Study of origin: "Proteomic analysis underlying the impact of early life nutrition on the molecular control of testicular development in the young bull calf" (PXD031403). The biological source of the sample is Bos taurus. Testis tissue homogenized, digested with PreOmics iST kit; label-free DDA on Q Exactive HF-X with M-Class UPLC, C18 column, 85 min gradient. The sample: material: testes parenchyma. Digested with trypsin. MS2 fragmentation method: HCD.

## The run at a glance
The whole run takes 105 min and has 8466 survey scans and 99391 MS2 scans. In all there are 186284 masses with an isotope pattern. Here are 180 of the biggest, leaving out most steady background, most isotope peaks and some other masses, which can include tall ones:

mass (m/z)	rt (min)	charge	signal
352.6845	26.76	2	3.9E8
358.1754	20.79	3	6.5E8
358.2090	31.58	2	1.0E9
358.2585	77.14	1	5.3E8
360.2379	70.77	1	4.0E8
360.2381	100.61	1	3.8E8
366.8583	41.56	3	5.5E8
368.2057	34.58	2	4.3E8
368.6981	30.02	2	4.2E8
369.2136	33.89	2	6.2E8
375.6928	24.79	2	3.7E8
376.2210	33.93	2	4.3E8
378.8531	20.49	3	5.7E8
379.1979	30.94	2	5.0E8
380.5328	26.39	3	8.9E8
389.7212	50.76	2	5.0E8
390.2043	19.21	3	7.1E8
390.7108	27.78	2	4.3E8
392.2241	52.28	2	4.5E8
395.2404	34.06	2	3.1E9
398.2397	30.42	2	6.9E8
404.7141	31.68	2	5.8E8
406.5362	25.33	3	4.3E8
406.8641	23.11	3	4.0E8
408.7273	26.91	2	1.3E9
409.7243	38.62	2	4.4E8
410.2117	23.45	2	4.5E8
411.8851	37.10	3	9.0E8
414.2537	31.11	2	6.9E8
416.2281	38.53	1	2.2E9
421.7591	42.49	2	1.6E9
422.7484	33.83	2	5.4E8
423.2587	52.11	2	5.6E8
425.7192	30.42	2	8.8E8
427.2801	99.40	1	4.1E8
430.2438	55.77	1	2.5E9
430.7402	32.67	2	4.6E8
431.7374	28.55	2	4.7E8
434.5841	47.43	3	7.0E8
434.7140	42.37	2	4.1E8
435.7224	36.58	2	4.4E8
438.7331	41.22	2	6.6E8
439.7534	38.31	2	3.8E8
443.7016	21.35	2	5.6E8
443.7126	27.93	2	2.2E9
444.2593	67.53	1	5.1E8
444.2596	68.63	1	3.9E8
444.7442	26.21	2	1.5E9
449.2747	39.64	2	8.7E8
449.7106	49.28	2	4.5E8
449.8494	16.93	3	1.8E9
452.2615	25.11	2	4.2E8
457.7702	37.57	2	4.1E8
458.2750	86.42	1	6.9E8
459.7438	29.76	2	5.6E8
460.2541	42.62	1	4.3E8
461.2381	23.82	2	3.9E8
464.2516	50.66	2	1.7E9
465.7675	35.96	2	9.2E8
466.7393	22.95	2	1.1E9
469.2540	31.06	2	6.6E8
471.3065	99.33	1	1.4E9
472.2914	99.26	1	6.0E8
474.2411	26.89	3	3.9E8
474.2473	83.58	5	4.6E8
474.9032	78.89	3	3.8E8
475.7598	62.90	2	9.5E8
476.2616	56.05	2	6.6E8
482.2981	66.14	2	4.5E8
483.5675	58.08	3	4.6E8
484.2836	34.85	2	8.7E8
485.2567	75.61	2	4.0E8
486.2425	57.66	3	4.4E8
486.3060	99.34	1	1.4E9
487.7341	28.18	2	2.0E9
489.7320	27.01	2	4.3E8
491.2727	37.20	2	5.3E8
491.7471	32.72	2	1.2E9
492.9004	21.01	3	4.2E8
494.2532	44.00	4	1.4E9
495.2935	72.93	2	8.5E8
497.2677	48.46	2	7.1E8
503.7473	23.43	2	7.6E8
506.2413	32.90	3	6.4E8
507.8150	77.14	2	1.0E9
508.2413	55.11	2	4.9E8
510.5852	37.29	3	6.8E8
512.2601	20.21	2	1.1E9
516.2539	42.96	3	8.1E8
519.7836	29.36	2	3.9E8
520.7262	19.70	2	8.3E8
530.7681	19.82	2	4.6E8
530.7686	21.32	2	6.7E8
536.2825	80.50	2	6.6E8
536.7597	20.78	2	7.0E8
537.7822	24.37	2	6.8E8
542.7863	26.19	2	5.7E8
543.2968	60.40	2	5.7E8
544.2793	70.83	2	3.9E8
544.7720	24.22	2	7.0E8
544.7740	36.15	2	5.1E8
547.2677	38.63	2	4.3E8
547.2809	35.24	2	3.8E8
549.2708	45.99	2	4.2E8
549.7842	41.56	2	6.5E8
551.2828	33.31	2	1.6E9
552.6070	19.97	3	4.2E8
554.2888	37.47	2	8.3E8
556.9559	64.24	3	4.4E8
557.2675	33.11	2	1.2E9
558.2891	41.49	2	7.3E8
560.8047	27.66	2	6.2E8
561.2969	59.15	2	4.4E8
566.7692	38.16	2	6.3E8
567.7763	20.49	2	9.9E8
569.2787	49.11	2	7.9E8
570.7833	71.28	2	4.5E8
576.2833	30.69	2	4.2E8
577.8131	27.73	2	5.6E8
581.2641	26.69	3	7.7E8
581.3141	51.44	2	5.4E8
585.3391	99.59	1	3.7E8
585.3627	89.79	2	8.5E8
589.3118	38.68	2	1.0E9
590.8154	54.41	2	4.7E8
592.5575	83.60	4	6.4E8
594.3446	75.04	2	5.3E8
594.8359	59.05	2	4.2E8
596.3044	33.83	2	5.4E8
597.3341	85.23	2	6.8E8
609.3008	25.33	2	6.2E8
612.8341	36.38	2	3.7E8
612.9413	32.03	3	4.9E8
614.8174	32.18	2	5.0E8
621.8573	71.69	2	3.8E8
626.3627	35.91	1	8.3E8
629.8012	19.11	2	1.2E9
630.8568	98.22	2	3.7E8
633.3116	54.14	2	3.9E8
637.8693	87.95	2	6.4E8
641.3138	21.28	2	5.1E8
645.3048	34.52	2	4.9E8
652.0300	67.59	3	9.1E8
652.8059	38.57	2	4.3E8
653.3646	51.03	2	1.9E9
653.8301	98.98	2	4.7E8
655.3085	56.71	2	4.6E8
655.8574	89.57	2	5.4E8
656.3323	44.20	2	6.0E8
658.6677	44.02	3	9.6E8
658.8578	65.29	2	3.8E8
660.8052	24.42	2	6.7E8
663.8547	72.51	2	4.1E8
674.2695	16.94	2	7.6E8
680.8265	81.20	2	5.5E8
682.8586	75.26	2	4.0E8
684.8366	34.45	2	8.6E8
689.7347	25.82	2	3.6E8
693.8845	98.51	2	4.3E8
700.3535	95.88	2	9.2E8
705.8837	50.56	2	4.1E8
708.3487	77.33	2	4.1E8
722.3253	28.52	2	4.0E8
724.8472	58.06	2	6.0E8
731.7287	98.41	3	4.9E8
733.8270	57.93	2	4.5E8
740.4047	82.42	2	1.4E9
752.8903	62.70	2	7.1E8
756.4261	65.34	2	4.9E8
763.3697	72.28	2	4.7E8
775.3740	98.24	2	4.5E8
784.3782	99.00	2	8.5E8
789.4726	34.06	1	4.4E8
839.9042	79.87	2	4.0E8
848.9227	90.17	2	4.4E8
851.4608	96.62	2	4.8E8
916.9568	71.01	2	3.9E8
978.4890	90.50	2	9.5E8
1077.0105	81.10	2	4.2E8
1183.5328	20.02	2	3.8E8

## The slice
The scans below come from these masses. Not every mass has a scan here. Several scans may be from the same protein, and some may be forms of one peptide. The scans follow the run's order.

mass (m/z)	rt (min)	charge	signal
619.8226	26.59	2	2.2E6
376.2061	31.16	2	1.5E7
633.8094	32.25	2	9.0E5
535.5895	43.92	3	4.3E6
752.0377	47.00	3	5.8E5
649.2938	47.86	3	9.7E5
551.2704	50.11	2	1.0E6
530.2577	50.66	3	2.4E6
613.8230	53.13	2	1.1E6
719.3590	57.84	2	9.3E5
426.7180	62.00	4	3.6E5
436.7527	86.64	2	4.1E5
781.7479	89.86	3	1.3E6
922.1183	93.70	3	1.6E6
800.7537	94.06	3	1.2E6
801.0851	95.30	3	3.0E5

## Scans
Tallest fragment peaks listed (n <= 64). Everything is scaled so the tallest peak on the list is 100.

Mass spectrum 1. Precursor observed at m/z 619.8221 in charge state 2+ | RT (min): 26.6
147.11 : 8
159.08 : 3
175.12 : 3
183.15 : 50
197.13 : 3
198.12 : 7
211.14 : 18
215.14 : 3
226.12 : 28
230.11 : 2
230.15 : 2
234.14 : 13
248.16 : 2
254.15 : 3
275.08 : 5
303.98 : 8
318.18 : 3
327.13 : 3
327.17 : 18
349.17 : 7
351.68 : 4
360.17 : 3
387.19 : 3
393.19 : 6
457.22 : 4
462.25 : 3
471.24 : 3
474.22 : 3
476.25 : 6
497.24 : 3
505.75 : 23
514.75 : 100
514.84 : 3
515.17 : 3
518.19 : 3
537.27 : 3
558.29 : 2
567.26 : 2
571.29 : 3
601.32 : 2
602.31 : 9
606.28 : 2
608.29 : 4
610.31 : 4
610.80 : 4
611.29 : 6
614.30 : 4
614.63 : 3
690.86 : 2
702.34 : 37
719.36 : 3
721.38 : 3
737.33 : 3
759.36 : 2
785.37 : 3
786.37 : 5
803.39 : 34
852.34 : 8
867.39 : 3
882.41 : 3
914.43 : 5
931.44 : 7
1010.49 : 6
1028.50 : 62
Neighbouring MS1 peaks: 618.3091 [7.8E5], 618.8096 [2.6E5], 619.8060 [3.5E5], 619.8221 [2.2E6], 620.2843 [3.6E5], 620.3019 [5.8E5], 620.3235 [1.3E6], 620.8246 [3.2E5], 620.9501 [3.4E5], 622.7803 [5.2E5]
Peak assignments:
- 147.11: y1 +K
- 318.18: y3 +GN
- 476.25: y5 +SA
- 702.34: y7 +PE
- 351.68: y7++
- 803.39: y8 +T
- 931.44: y9 +Q
- 1028.50: y10 +P
- 514.75: y10++
- 571.29: y11++ +I
- 211.14: b2 +PI
- 785.37: y8-H2O
- 786.37: y8-NH3
- 393.19: y8-H2O++
- 914.43: y9-NH3
- 457.22: y9-H2O++
- 1010.49: y10-H2O
- 505.75: y10-H2O++
- 183.15: a2
- 159.08: internal SA
- 198.12: internal PQ-CO
- 226.12: internal PQ
- 230.11: internal QT
- 327.17: internal PQT
ID: PIPQTPESAGNK
Reliability: high
Competing matches: -

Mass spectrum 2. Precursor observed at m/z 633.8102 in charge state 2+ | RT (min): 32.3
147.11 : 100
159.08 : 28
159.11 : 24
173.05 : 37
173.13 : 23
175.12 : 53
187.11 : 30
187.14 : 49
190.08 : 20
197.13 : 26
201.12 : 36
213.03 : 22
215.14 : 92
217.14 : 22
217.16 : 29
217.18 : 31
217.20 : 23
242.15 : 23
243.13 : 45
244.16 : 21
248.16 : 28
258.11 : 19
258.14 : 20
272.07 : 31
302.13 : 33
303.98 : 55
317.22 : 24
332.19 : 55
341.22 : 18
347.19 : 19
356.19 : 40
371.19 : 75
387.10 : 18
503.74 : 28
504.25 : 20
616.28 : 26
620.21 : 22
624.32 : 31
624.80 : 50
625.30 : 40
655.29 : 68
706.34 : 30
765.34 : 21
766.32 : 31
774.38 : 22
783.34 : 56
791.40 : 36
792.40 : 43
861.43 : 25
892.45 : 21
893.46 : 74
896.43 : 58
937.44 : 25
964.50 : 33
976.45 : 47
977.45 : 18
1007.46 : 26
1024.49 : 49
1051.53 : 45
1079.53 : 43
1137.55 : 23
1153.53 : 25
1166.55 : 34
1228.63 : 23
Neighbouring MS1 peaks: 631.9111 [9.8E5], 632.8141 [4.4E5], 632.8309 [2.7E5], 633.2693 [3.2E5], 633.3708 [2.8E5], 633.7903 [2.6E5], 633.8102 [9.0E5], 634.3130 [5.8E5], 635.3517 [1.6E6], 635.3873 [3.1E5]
Peak assignments:
- 147.11: y1 +K
- 332.19: y3 +NA
- 655.29: y5 +C[+57.0215]Y
- 783.34: y6 +Q
- 896.43: y7 +I
- 1024.49: y8 +Q
- 1153.53: y9 +E
- 243.13: b2 +IE
- 371.19: b3 +Q
- 201.12: y2-NH3
- 766.32: y6-NH3
- 1007.46: y8-NH3
- 215.14: a2
- 624.80: precursor-H2O++
- 625.30: precursor-NH3++
ID: IEQIQC[+57.0215]YNAK
Reliability: high
Competing matches: -

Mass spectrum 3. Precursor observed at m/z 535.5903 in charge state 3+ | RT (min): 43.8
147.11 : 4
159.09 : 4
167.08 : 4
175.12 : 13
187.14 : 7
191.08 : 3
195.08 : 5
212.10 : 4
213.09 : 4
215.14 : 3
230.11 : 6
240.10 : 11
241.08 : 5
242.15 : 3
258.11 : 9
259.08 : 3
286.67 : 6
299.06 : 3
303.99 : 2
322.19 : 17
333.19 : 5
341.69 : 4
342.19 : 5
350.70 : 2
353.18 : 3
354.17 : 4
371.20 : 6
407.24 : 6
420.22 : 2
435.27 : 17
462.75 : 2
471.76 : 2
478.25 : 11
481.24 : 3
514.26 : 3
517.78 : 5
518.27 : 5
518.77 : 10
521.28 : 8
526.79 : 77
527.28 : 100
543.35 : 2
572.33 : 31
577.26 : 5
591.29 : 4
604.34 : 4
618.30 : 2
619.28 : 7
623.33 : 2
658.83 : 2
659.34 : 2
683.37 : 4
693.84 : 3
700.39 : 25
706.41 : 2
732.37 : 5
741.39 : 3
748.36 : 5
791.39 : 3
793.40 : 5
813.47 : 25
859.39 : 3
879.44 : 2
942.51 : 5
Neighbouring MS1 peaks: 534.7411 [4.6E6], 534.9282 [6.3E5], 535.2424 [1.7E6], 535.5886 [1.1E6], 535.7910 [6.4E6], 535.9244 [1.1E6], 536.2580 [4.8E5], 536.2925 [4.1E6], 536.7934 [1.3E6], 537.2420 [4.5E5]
Peak assignments:
- 175.12: y1 +R
- 333.19: y3 +TG
- 420.22: y4 +S
- 604.34: y6 +AL
- 741.39: y7 +H
- 693.84: y13++
- 191.08: a2
- 514.26: precursor-CH4SO+++
ID: M[+15.9949]AASNMELHALSTGR
Reliability: medium
Competing matches: MAASNM[+15.9949]ELHALSTGR (very low)

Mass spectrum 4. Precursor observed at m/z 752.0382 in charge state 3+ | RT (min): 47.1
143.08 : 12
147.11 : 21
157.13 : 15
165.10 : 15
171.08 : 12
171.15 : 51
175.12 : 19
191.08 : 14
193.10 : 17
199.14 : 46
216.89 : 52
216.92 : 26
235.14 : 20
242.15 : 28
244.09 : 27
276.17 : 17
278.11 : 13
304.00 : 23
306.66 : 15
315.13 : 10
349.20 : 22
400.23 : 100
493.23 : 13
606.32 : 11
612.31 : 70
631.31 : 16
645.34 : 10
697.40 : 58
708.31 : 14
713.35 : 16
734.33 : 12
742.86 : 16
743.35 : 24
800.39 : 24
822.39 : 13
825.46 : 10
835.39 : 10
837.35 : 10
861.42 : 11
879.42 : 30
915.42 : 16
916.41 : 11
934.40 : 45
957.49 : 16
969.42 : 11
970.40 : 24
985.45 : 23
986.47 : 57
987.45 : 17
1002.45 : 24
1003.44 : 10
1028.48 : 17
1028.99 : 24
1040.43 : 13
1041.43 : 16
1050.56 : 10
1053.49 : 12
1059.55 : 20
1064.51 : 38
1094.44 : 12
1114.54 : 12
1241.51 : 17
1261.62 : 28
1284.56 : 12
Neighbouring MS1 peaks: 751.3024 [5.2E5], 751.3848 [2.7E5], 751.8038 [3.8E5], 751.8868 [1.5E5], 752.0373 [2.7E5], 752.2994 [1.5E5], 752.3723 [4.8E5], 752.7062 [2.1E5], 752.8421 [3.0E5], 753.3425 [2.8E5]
Peak assignments:
- 175.12: y1 +R
- 400.23: y3 +PQ
- 612.31: y5 +PD
- 306.66: y5++
- 713.35: y6 +T
- 800.39: y7 +S
- 915.42: y8 +D
- 1002.45: y9 +S
- 1028.48: y19++
- 199.14: b2 +VV
- 1050.56: b10
- 861.42: b17-H2O++
- 171.15: a2
- 1028.99: y19++ M+1
ID: VVLSLQHASDTTSDSTPDPQR
Reliability: fairly high
Competing matches: -

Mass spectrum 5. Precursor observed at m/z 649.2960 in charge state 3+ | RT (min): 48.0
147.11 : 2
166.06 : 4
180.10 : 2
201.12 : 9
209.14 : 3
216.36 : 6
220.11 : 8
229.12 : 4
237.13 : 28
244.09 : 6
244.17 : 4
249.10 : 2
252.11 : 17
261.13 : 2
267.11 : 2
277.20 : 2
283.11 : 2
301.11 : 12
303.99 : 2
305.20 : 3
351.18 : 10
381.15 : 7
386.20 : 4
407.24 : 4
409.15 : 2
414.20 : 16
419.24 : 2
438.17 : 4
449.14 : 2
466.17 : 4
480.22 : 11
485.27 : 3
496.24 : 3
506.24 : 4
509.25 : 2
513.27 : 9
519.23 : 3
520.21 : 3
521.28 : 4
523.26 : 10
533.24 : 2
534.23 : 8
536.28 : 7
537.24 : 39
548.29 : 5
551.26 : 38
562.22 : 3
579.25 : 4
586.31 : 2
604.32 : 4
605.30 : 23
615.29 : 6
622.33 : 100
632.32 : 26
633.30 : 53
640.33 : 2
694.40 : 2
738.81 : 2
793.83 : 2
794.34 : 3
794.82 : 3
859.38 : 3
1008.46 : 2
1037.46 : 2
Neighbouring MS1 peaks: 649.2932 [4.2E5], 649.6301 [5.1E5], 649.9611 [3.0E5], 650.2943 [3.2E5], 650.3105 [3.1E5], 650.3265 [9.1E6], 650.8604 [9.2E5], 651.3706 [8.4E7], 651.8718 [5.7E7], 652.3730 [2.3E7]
Peak assignments:
- 147.11: y1 +K
- 244.17: y2 +P
- 738.81: y12++
- 859.38: y14++ +LQ
- 229.12: b2 +DI
- 793.83: y13-H2O++
- 794.34: y13-NH3++
- 201.12: a2
ID: DILQSC[+57.0215]HTSEEC[+57.0215]ELPK
Reliability: fairly high
Competing matches: -

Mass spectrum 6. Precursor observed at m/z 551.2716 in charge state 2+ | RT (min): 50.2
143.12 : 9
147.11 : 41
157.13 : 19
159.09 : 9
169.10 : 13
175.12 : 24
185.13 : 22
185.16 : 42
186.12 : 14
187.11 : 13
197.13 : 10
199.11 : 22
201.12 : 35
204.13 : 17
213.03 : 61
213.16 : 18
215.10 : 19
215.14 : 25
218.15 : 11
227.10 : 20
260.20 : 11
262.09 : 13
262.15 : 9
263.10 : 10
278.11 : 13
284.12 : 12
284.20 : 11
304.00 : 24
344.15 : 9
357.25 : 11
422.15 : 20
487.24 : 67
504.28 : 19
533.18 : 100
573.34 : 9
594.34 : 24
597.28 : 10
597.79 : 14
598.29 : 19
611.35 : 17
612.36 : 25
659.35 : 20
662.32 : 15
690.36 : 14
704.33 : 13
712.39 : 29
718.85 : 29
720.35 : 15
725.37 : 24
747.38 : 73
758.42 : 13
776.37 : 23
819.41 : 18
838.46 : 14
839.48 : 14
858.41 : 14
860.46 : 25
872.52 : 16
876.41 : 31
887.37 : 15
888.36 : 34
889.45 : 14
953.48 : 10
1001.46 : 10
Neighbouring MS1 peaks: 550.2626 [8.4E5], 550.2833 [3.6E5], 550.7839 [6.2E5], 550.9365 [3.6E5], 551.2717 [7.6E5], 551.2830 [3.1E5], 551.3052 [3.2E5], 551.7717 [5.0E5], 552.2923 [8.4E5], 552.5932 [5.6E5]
Peak assignments:
- 175.12: y1 +R
- 262.15: y2 +S
- 504.28: y4 +EL
- 690.36: y5 +W
- 747.38: y6 +G
- 876.41: y7 +E
- 487.24: y8++ +P
- 858.41: y7-H2O
- 159.09: imm. W
ID: AGPEGWELSR
Reliability: high
Competing matches: -

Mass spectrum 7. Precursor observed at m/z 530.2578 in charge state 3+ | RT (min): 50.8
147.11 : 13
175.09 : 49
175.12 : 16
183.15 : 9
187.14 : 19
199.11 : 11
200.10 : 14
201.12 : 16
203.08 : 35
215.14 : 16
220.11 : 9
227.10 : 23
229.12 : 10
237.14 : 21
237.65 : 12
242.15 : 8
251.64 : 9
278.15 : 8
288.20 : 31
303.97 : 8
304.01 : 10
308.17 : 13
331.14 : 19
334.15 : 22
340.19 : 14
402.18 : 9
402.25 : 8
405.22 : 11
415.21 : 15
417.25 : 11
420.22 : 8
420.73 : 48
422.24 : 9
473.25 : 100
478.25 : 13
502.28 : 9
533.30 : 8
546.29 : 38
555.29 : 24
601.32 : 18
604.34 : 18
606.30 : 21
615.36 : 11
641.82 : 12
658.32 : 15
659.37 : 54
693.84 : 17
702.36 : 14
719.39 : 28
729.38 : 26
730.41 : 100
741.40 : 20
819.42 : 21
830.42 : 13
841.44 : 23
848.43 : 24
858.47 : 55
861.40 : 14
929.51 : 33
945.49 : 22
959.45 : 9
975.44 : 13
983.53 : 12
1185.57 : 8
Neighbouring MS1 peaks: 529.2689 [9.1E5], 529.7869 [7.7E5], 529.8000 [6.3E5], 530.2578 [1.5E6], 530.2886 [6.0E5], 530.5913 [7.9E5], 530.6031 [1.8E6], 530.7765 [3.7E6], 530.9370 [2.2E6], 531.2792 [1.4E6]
Peak assignments:
- 175.12: y1 +R
- 420.22: y4 +STG
- 533.30: y5 +L
- 604.34: y6 +A
- 741.40: y7 +H
- 983.53: y9 +EL
- 658.32: y12++ +SNM
- 693.84: y13++ +A
- 203.08: b2 +MA
- 175.09: a2
ID: MAASNMELHALSTGR
Reliability: high
Competing matches: -
Looks chimeric with: VHAPPINMESVHMK [z=3] - y1 147.11, b2 237.14, y2 278.15, b4 405.22, y3 415.21, b5 502.28, y5 601.32, b6 615.36, y7 861.40, y8 975.44, y10 1185.57

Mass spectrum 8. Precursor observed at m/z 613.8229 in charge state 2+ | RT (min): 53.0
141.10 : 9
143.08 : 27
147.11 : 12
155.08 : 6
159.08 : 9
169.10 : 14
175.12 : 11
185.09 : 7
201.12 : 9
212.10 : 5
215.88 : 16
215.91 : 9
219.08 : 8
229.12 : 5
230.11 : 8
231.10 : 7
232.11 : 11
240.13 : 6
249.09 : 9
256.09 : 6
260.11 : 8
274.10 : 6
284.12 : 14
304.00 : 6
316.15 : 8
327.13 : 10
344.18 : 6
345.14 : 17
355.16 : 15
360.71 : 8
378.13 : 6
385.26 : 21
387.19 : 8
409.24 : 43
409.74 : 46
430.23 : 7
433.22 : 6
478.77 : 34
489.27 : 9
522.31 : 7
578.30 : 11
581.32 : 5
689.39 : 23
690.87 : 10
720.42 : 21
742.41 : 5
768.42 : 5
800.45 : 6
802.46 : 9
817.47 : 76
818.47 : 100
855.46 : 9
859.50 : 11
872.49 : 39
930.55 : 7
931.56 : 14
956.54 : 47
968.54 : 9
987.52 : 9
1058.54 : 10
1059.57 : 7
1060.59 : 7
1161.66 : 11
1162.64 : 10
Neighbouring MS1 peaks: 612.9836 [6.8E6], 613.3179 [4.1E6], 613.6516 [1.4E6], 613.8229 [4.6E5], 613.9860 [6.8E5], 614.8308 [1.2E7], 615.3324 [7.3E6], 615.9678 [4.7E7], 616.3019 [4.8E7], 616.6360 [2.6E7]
Peak assignments:
- 175.12: y1 +R
- 872.49: y8
- 987.52: y9 +D
- 1058.54: y10 +A
- 578.30: y11++ +P
- 169.10: b2 +AP
- 240.13: b3 +A
- 355.16: b4 +D
- 855.46: y8-NH3
- 141.10: a2
ID: APADPSSLEALR
Reliability: fairly high
Competing matches: -
Looks chimeric with: AASDIAM[+15.9949]TELPPTHPIR [z=3] - b2 143.08, b3 230.11, b4 345.14, y3 385.26, y4 522.31, y6 720.42, y7 817.47, y8 930.55

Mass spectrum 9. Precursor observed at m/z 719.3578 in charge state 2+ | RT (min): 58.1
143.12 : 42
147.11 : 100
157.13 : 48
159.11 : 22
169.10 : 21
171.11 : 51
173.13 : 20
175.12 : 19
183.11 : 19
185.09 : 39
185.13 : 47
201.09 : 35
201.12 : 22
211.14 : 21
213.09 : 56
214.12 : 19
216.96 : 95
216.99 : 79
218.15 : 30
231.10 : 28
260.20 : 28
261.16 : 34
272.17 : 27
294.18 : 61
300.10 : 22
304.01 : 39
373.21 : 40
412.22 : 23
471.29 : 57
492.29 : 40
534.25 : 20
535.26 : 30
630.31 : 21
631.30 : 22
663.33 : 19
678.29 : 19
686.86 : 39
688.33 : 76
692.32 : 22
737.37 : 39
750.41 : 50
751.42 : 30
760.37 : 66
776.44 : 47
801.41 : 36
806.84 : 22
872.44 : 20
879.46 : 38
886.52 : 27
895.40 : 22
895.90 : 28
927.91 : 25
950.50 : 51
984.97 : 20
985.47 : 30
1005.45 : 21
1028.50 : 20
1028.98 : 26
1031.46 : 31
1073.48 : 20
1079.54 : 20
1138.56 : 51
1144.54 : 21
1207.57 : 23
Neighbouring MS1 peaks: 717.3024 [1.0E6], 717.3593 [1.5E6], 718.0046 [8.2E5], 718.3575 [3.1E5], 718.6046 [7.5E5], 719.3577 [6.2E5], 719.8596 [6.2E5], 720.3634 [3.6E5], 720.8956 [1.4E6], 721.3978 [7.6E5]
Peak assignments:
- 147.11: y1 +K
- 260.20: y2 +I
- 750.41: y7
- 879.46: y8 +E
- 950.50: y9 +A
- 1138.56: y11 +GM
- 171.11: b2 +AV
- 471.29: y4-H2O
- 143.12: a2
ID: AVEGMAEGGFTQIK
Reliability: high
Competing matches: -

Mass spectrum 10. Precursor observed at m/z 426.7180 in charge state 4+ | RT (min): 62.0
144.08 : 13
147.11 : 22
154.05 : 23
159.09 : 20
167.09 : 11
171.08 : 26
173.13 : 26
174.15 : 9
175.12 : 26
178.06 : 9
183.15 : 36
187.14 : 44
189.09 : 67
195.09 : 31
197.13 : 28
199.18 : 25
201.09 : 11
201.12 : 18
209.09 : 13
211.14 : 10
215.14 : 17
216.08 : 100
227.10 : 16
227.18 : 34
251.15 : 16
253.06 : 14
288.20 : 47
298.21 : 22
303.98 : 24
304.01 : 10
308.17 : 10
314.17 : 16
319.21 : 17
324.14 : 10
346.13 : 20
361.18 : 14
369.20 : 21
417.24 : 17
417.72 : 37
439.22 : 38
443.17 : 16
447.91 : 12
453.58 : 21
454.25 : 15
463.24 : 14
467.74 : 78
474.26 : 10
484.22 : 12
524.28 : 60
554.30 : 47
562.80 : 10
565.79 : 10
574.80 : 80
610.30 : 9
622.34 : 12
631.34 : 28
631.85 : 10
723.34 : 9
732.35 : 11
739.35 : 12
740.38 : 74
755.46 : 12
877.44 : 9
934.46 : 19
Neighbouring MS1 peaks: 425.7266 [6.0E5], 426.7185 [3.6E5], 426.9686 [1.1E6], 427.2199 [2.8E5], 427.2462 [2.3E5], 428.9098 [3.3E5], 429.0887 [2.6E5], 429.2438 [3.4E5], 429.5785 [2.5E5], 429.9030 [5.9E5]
Peak assignments:
- 175.12: y1 +R
- 288.20: y2 +L
- 417.24: y3 +E
- 554.30: y4 +H
- 740.38: y5 +W
- 877.44: y6 +H
- 439.22: y6++
- 934.46: y7 +G
- 467.74: y7++
- 524.28: y8++ +L
- 574.80: y9++ +T
- 631.34: y10++ +L
- 453.58: y11+++ +P
- 346.13: b3 +SEE
- 443.17: b4 +P
- 565.79: y9-H2O++
- 622.34: y10-H2O++
- 189.09: a2
- 167.09: internal GH-CO
- 183.15: internal PL-CO
- 187.14: internal LT-CO
- 195.09: internal GH
- 197.13: internal LT-H2O
- 209.09: internal EP-H2O
- 211.14: internal PL
- 215.14: internal LT
- 227.10: internal EP
- 308.17: internal LGH
- 159.09: imm. W
ID: SEEPLTLGHWHELR
Reliability: high
Competing matches: -

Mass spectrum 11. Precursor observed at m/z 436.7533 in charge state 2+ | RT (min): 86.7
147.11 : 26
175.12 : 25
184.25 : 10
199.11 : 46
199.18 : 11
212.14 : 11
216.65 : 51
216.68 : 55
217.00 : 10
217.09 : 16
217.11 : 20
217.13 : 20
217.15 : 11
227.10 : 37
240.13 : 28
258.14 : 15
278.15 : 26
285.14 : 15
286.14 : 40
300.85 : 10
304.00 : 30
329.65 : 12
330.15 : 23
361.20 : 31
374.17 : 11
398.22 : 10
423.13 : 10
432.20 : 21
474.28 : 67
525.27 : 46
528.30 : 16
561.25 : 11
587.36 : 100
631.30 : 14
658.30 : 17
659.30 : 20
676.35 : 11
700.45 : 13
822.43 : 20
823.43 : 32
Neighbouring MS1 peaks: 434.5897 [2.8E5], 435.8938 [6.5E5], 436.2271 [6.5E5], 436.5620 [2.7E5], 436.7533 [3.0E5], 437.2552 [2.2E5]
Peak assignments:
- 175.12: y1 +R
- 361.20: y2 +W
- 474.28: y3 +L
- 587.36: y4 +L
- 700.45: y5 +L
- 286.14: b3 +DGL
- 258.14: a3
ID: DGLLLWR
Reliability: fairly high
Competing matches: -

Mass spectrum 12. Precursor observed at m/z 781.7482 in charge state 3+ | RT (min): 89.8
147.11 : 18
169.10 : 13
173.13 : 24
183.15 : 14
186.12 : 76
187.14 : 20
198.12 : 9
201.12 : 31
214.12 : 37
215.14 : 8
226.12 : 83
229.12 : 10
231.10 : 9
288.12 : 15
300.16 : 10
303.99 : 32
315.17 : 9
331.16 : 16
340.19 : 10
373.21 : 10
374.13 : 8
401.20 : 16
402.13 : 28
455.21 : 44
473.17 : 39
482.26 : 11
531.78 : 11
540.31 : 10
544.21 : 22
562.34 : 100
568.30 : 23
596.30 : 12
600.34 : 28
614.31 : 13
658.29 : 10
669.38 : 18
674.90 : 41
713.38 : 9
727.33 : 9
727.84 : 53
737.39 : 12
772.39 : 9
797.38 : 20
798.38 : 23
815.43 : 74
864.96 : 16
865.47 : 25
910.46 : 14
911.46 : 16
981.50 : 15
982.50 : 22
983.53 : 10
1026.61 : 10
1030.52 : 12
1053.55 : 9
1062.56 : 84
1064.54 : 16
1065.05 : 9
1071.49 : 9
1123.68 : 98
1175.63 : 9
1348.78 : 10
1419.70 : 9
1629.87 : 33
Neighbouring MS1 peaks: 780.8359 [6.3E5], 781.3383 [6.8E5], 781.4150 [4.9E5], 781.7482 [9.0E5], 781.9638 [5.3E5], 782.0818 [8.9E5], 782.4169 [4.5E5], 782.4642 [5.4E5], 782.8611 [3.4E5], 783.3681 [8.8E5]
Peak assignments:
- 147.11: y1 +K
- 600.34: y5
- 737.39: y6 +H
- 1062.56: y9 +PEV
- 531.78: y9++
- 1175.63: y10 +I
- 1419.70: y12 +ED
- 1629.87: y14 +PI
- 815.43: y14++
- 864.96: y15++ +V
- 1065.05: y19++
- 214.12: b2 +NV
- 315.17: b3 +T
- 614.31: b6 +EGL
- 713.38: b7 +V
- 596.30: b6-H2O
- 911.46: b17-H2O++
- 186.12: a2
- 288.12: internal TEG
- 300.16: internal EGL
- 340.19: internal PIE
- 401.20: internal TEGL
- 455.21: internal PIED
- 568.30: internal PIEDI
- 865.47: y15++ M+1
ID: NVTEGLVPIEDIPEVHPDLQK with an M+1 precursor
Reliability: high
Competing matches: -

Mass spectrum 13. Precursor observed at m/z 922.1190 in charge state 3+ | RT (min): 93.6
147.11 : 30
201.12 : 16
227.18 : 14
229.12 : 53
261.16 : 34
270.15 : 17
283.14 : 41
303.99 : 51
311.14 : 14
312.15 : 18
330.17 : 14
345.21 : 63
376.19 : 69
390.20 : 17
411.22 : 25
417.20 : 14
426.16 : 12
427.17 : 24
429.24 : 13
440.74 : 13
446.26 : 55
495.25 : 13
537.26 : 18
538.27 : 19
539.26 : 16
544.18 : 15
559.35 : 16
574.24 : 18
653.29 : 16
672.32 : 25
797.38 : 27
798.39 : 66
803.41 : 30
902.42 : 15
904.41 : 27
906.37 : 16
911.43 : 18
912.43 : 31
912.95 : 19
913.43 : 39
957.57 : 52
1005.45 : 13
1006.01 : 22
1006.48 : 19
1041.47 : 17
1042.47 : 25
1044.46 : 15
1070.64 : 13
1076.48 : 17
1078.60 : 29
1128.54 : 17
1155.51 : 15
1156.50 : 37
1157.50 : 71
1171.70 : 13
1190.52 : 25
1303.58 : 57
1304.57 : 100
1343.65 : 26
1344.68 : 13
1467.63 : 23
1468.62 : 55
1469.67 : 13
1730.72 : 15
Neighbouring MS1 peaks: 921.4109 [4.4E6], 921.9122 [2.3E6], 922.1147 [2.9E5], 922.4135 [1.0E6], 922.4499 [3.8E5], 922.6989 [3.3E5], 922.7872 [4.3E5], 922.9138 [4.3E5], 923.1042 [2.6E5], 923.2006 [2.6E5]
Peak assignments:
- 147.11: y1 +K
- 345.21: y3 +PT
- 446.26: y4 +T
- 559.35: y5 +L
- 957.57: y9
- 1070.64: y10 +L
- 1171.70: y11 +T
- 1006.01: y20++
- 417.20: b4
- 1076.48: b11
- 429.24: y4-NH3
- 912.95: y18-H2O++
- 270.15: b3-H2O
- 904.41: b9-H2O
- 330.17: internal SLE
ID: SSLEYSSPAPGGC[+57.0215]GDQTLGDLLLTPTK
Reliability: fairly high
Competing matches: -
Looks chimeric with: IDFYFDENPYFENK [z=2] - b2 229.12, y2 261.16, b3 376.19, y3 390.20, y4 537.26, y6 797.38

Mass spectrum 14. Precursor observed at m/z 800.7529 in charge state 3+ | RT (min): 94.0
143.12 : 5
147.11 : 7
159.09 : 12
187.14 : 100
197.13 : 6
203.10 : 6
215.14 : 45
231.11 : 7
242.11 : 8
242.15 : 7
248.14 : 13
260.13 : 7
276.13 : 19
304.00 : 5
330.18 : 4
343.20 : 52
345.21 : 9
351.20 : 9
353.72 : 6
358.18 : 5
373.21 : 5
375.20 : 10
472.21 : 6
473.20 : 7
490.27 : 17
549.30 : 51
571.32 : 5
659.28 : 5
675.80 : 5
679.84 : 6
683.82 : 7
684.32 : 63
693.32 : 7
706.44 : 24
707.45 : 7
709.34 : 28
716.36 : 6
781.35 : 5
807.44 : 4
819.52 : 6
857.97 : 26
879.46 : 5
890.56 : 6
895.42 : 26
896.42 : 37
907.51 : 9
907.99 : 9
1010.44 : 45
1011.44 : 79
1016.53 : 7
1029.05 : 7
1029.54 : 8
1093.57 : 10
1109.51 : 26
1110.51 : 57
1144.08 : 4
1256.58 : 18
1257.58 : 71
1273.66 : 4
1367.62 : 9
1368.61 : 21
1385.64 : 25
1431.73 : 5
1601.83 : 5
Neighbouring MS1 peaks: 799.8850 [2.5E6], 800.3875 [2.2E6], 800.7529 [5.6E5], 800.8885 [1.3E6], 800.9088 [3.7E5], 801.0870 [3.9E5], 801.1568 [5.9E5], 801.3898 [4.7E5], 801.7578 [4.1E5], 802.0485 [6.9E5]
Peak assignments:
- 879.46: y8
- 1016.53: y9 +H
- 1273.66: y12 +SGL
- 1431.73: y14 +AS
- 716.36: y14++
- 1601.83: y16 +GI
- 857.97: y17++ +I
- 907.51: y18++ +V
- 1029.05: y21++ +GDA
- 1093.57: y22++ +E
- 1144.08: y23++ +T
- 215.14: b2 +IT
- 197.13: b2-H2O
- 187.14: a2
- 242.15: internal GIA
ID: ITEGDAVIGIASSGLHSNGFSLVR
Reliability: fairly high
Competing matches: -
Looks chimeric with: TIQFVDWC[+57.0215]PTGFK [z=2] - y1 147.11, b3 343.20, y3 351.20, y5 549.30, y6 709.34, y7 895.42, y8 1010.44, y9 1109.51, y10 1256.58

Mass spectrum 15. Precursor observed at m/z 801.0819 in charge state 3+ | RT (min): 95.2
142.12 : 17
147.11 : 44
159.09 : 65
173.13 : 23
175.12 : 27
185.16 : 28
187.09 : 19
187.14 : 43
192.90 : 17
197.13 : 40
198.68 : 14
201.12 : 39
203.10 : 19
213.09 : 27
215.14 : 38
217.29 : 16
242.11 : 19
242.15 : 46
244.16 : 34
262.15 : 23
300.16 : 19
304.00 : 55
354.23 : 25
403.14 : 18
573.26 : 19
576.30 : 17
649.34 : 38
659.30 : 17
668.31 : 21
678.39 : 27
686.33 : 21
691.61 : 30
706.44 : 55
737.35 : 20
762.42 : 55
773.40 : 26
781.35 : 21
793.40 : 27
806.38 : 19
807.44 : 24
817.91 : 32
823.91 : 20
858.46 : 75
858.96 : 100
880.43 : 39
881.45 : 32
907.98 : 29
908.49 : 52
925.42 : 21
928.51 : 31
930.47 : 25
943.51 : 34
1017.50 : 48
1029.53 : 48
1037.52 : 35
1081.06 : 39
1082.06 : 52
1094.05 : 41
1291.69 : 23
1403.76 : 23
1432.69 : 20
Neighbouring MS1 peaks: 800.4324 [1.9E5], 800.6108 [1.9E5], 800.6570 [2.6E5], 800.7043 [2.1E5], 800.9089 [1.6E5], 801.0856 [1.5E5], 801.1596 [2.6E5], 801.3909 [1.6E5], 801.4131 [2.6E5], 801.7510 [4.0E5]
Compared with scan 14, the neutral mass is about 0.99 Da heavier. The peaks in common include scan 14's b2. Moved by the same mass, divided by the ion's charge: scan 14's y9 to 1017.50, y17++ to 858.46, y18++ to 907.98, y21++ to 1029.53, y22++ to 1094.05.
Peak assignments:
- 175.12: y1 +R
- 678.39: y6
- 1017.50: y9 +HSN[+0.9840]
- 773.40: y15++
- 858.46: y17++ +IG
- 907.98: y18++ +V
- 943.51: y19++ +A
- 1029.53: y21++ +GD
- 1094.05: y22++ +E
- 215.14: b2 +IT
- 686.33: b7
- 793.40: y16-NH3++
- 197.13: b2-H2O
- 187.14: a2
- 242.15: internal GIA
- 403.14: internal TEGD
- 858.96: y17++ M+1
- 908.49: y18++ M+1
ID: ITEGDAVIGIASSGLHSN[+0.9840]GFSLVR
Reliability: fairly high
Competing matches: -

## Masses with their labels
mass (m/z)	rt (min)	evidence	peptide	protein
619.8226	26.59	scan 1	PIPQTPESAGNK	NUP98
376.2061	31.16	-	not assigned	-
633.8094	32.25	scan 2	IEQIQC[+57.0215]YNAK	NUP98
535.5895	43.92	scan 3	M[+15.9949]AASNMELHALSTGR (site uncertain)	PSMB10
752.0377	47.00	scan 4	VVLSLQHASDTTSDSTPDPQR	NUP98
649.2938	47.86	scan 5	DILQSC[+57.0215]HTSEEC[+57.0215]ELPK	MINPP1
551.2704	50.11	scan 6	AGPEGWELSR	PIGG
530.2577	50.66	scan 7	MAASNMELHALSTGR	PSMB10
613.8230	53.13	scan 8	APADPSSLEALR	PIGG
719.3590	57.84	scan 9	AVEGMAEGGFTQIK	EGFLAM
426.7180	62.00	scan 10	SEEPLTLGHWHELR	a variant or close relative of EGFLAM
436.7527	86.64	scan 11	DGLLLWR	EGFLAM
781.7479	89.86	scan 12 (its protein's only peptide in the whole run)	NVTEGLVPIEDIPEVHPDLQK with an M+1 precursor	DDX51 (rests on one peptide)
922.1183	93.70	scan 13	SSLEYSSPAPGGC[+57.0215]GDQTLGDLLLTPTK	GART
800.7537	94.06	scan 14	ITEGDAVIGIASSGLHSNGFSLVR	GART
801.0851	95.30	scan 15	ITEGDAVIGIASSGLHSN[+0.9840]GFSLVR	GART

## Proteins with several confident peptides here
- Scans 1, 2 and 4: 3 peptides of Nuclear pore complex protein Nup98-Nup96 (NUP98, E1BCV4). These scans cover residues 648-659, 1712-1721 and 1739-1759 of its 1799 residues.
- Scans 6 and 8: 2 peptides of Phosphatidylinositol glycan anchor biosynthesis class G (PIGG, A0AAF6DLK5). These scans cover residues 631-652 of its 987 residues.
- Scans 9, 10 and 11: 3 peptides of Pikachurin (EGFLAM, A3KN33) or of its close relatives.
- Scans 13, 14 and 15: 2 peptides of Trifunctional purine biosynthetic protein adenosine-3 (GART, Q59A32). These scans cover residues 605-628 and 634-660 of its 1010 residues.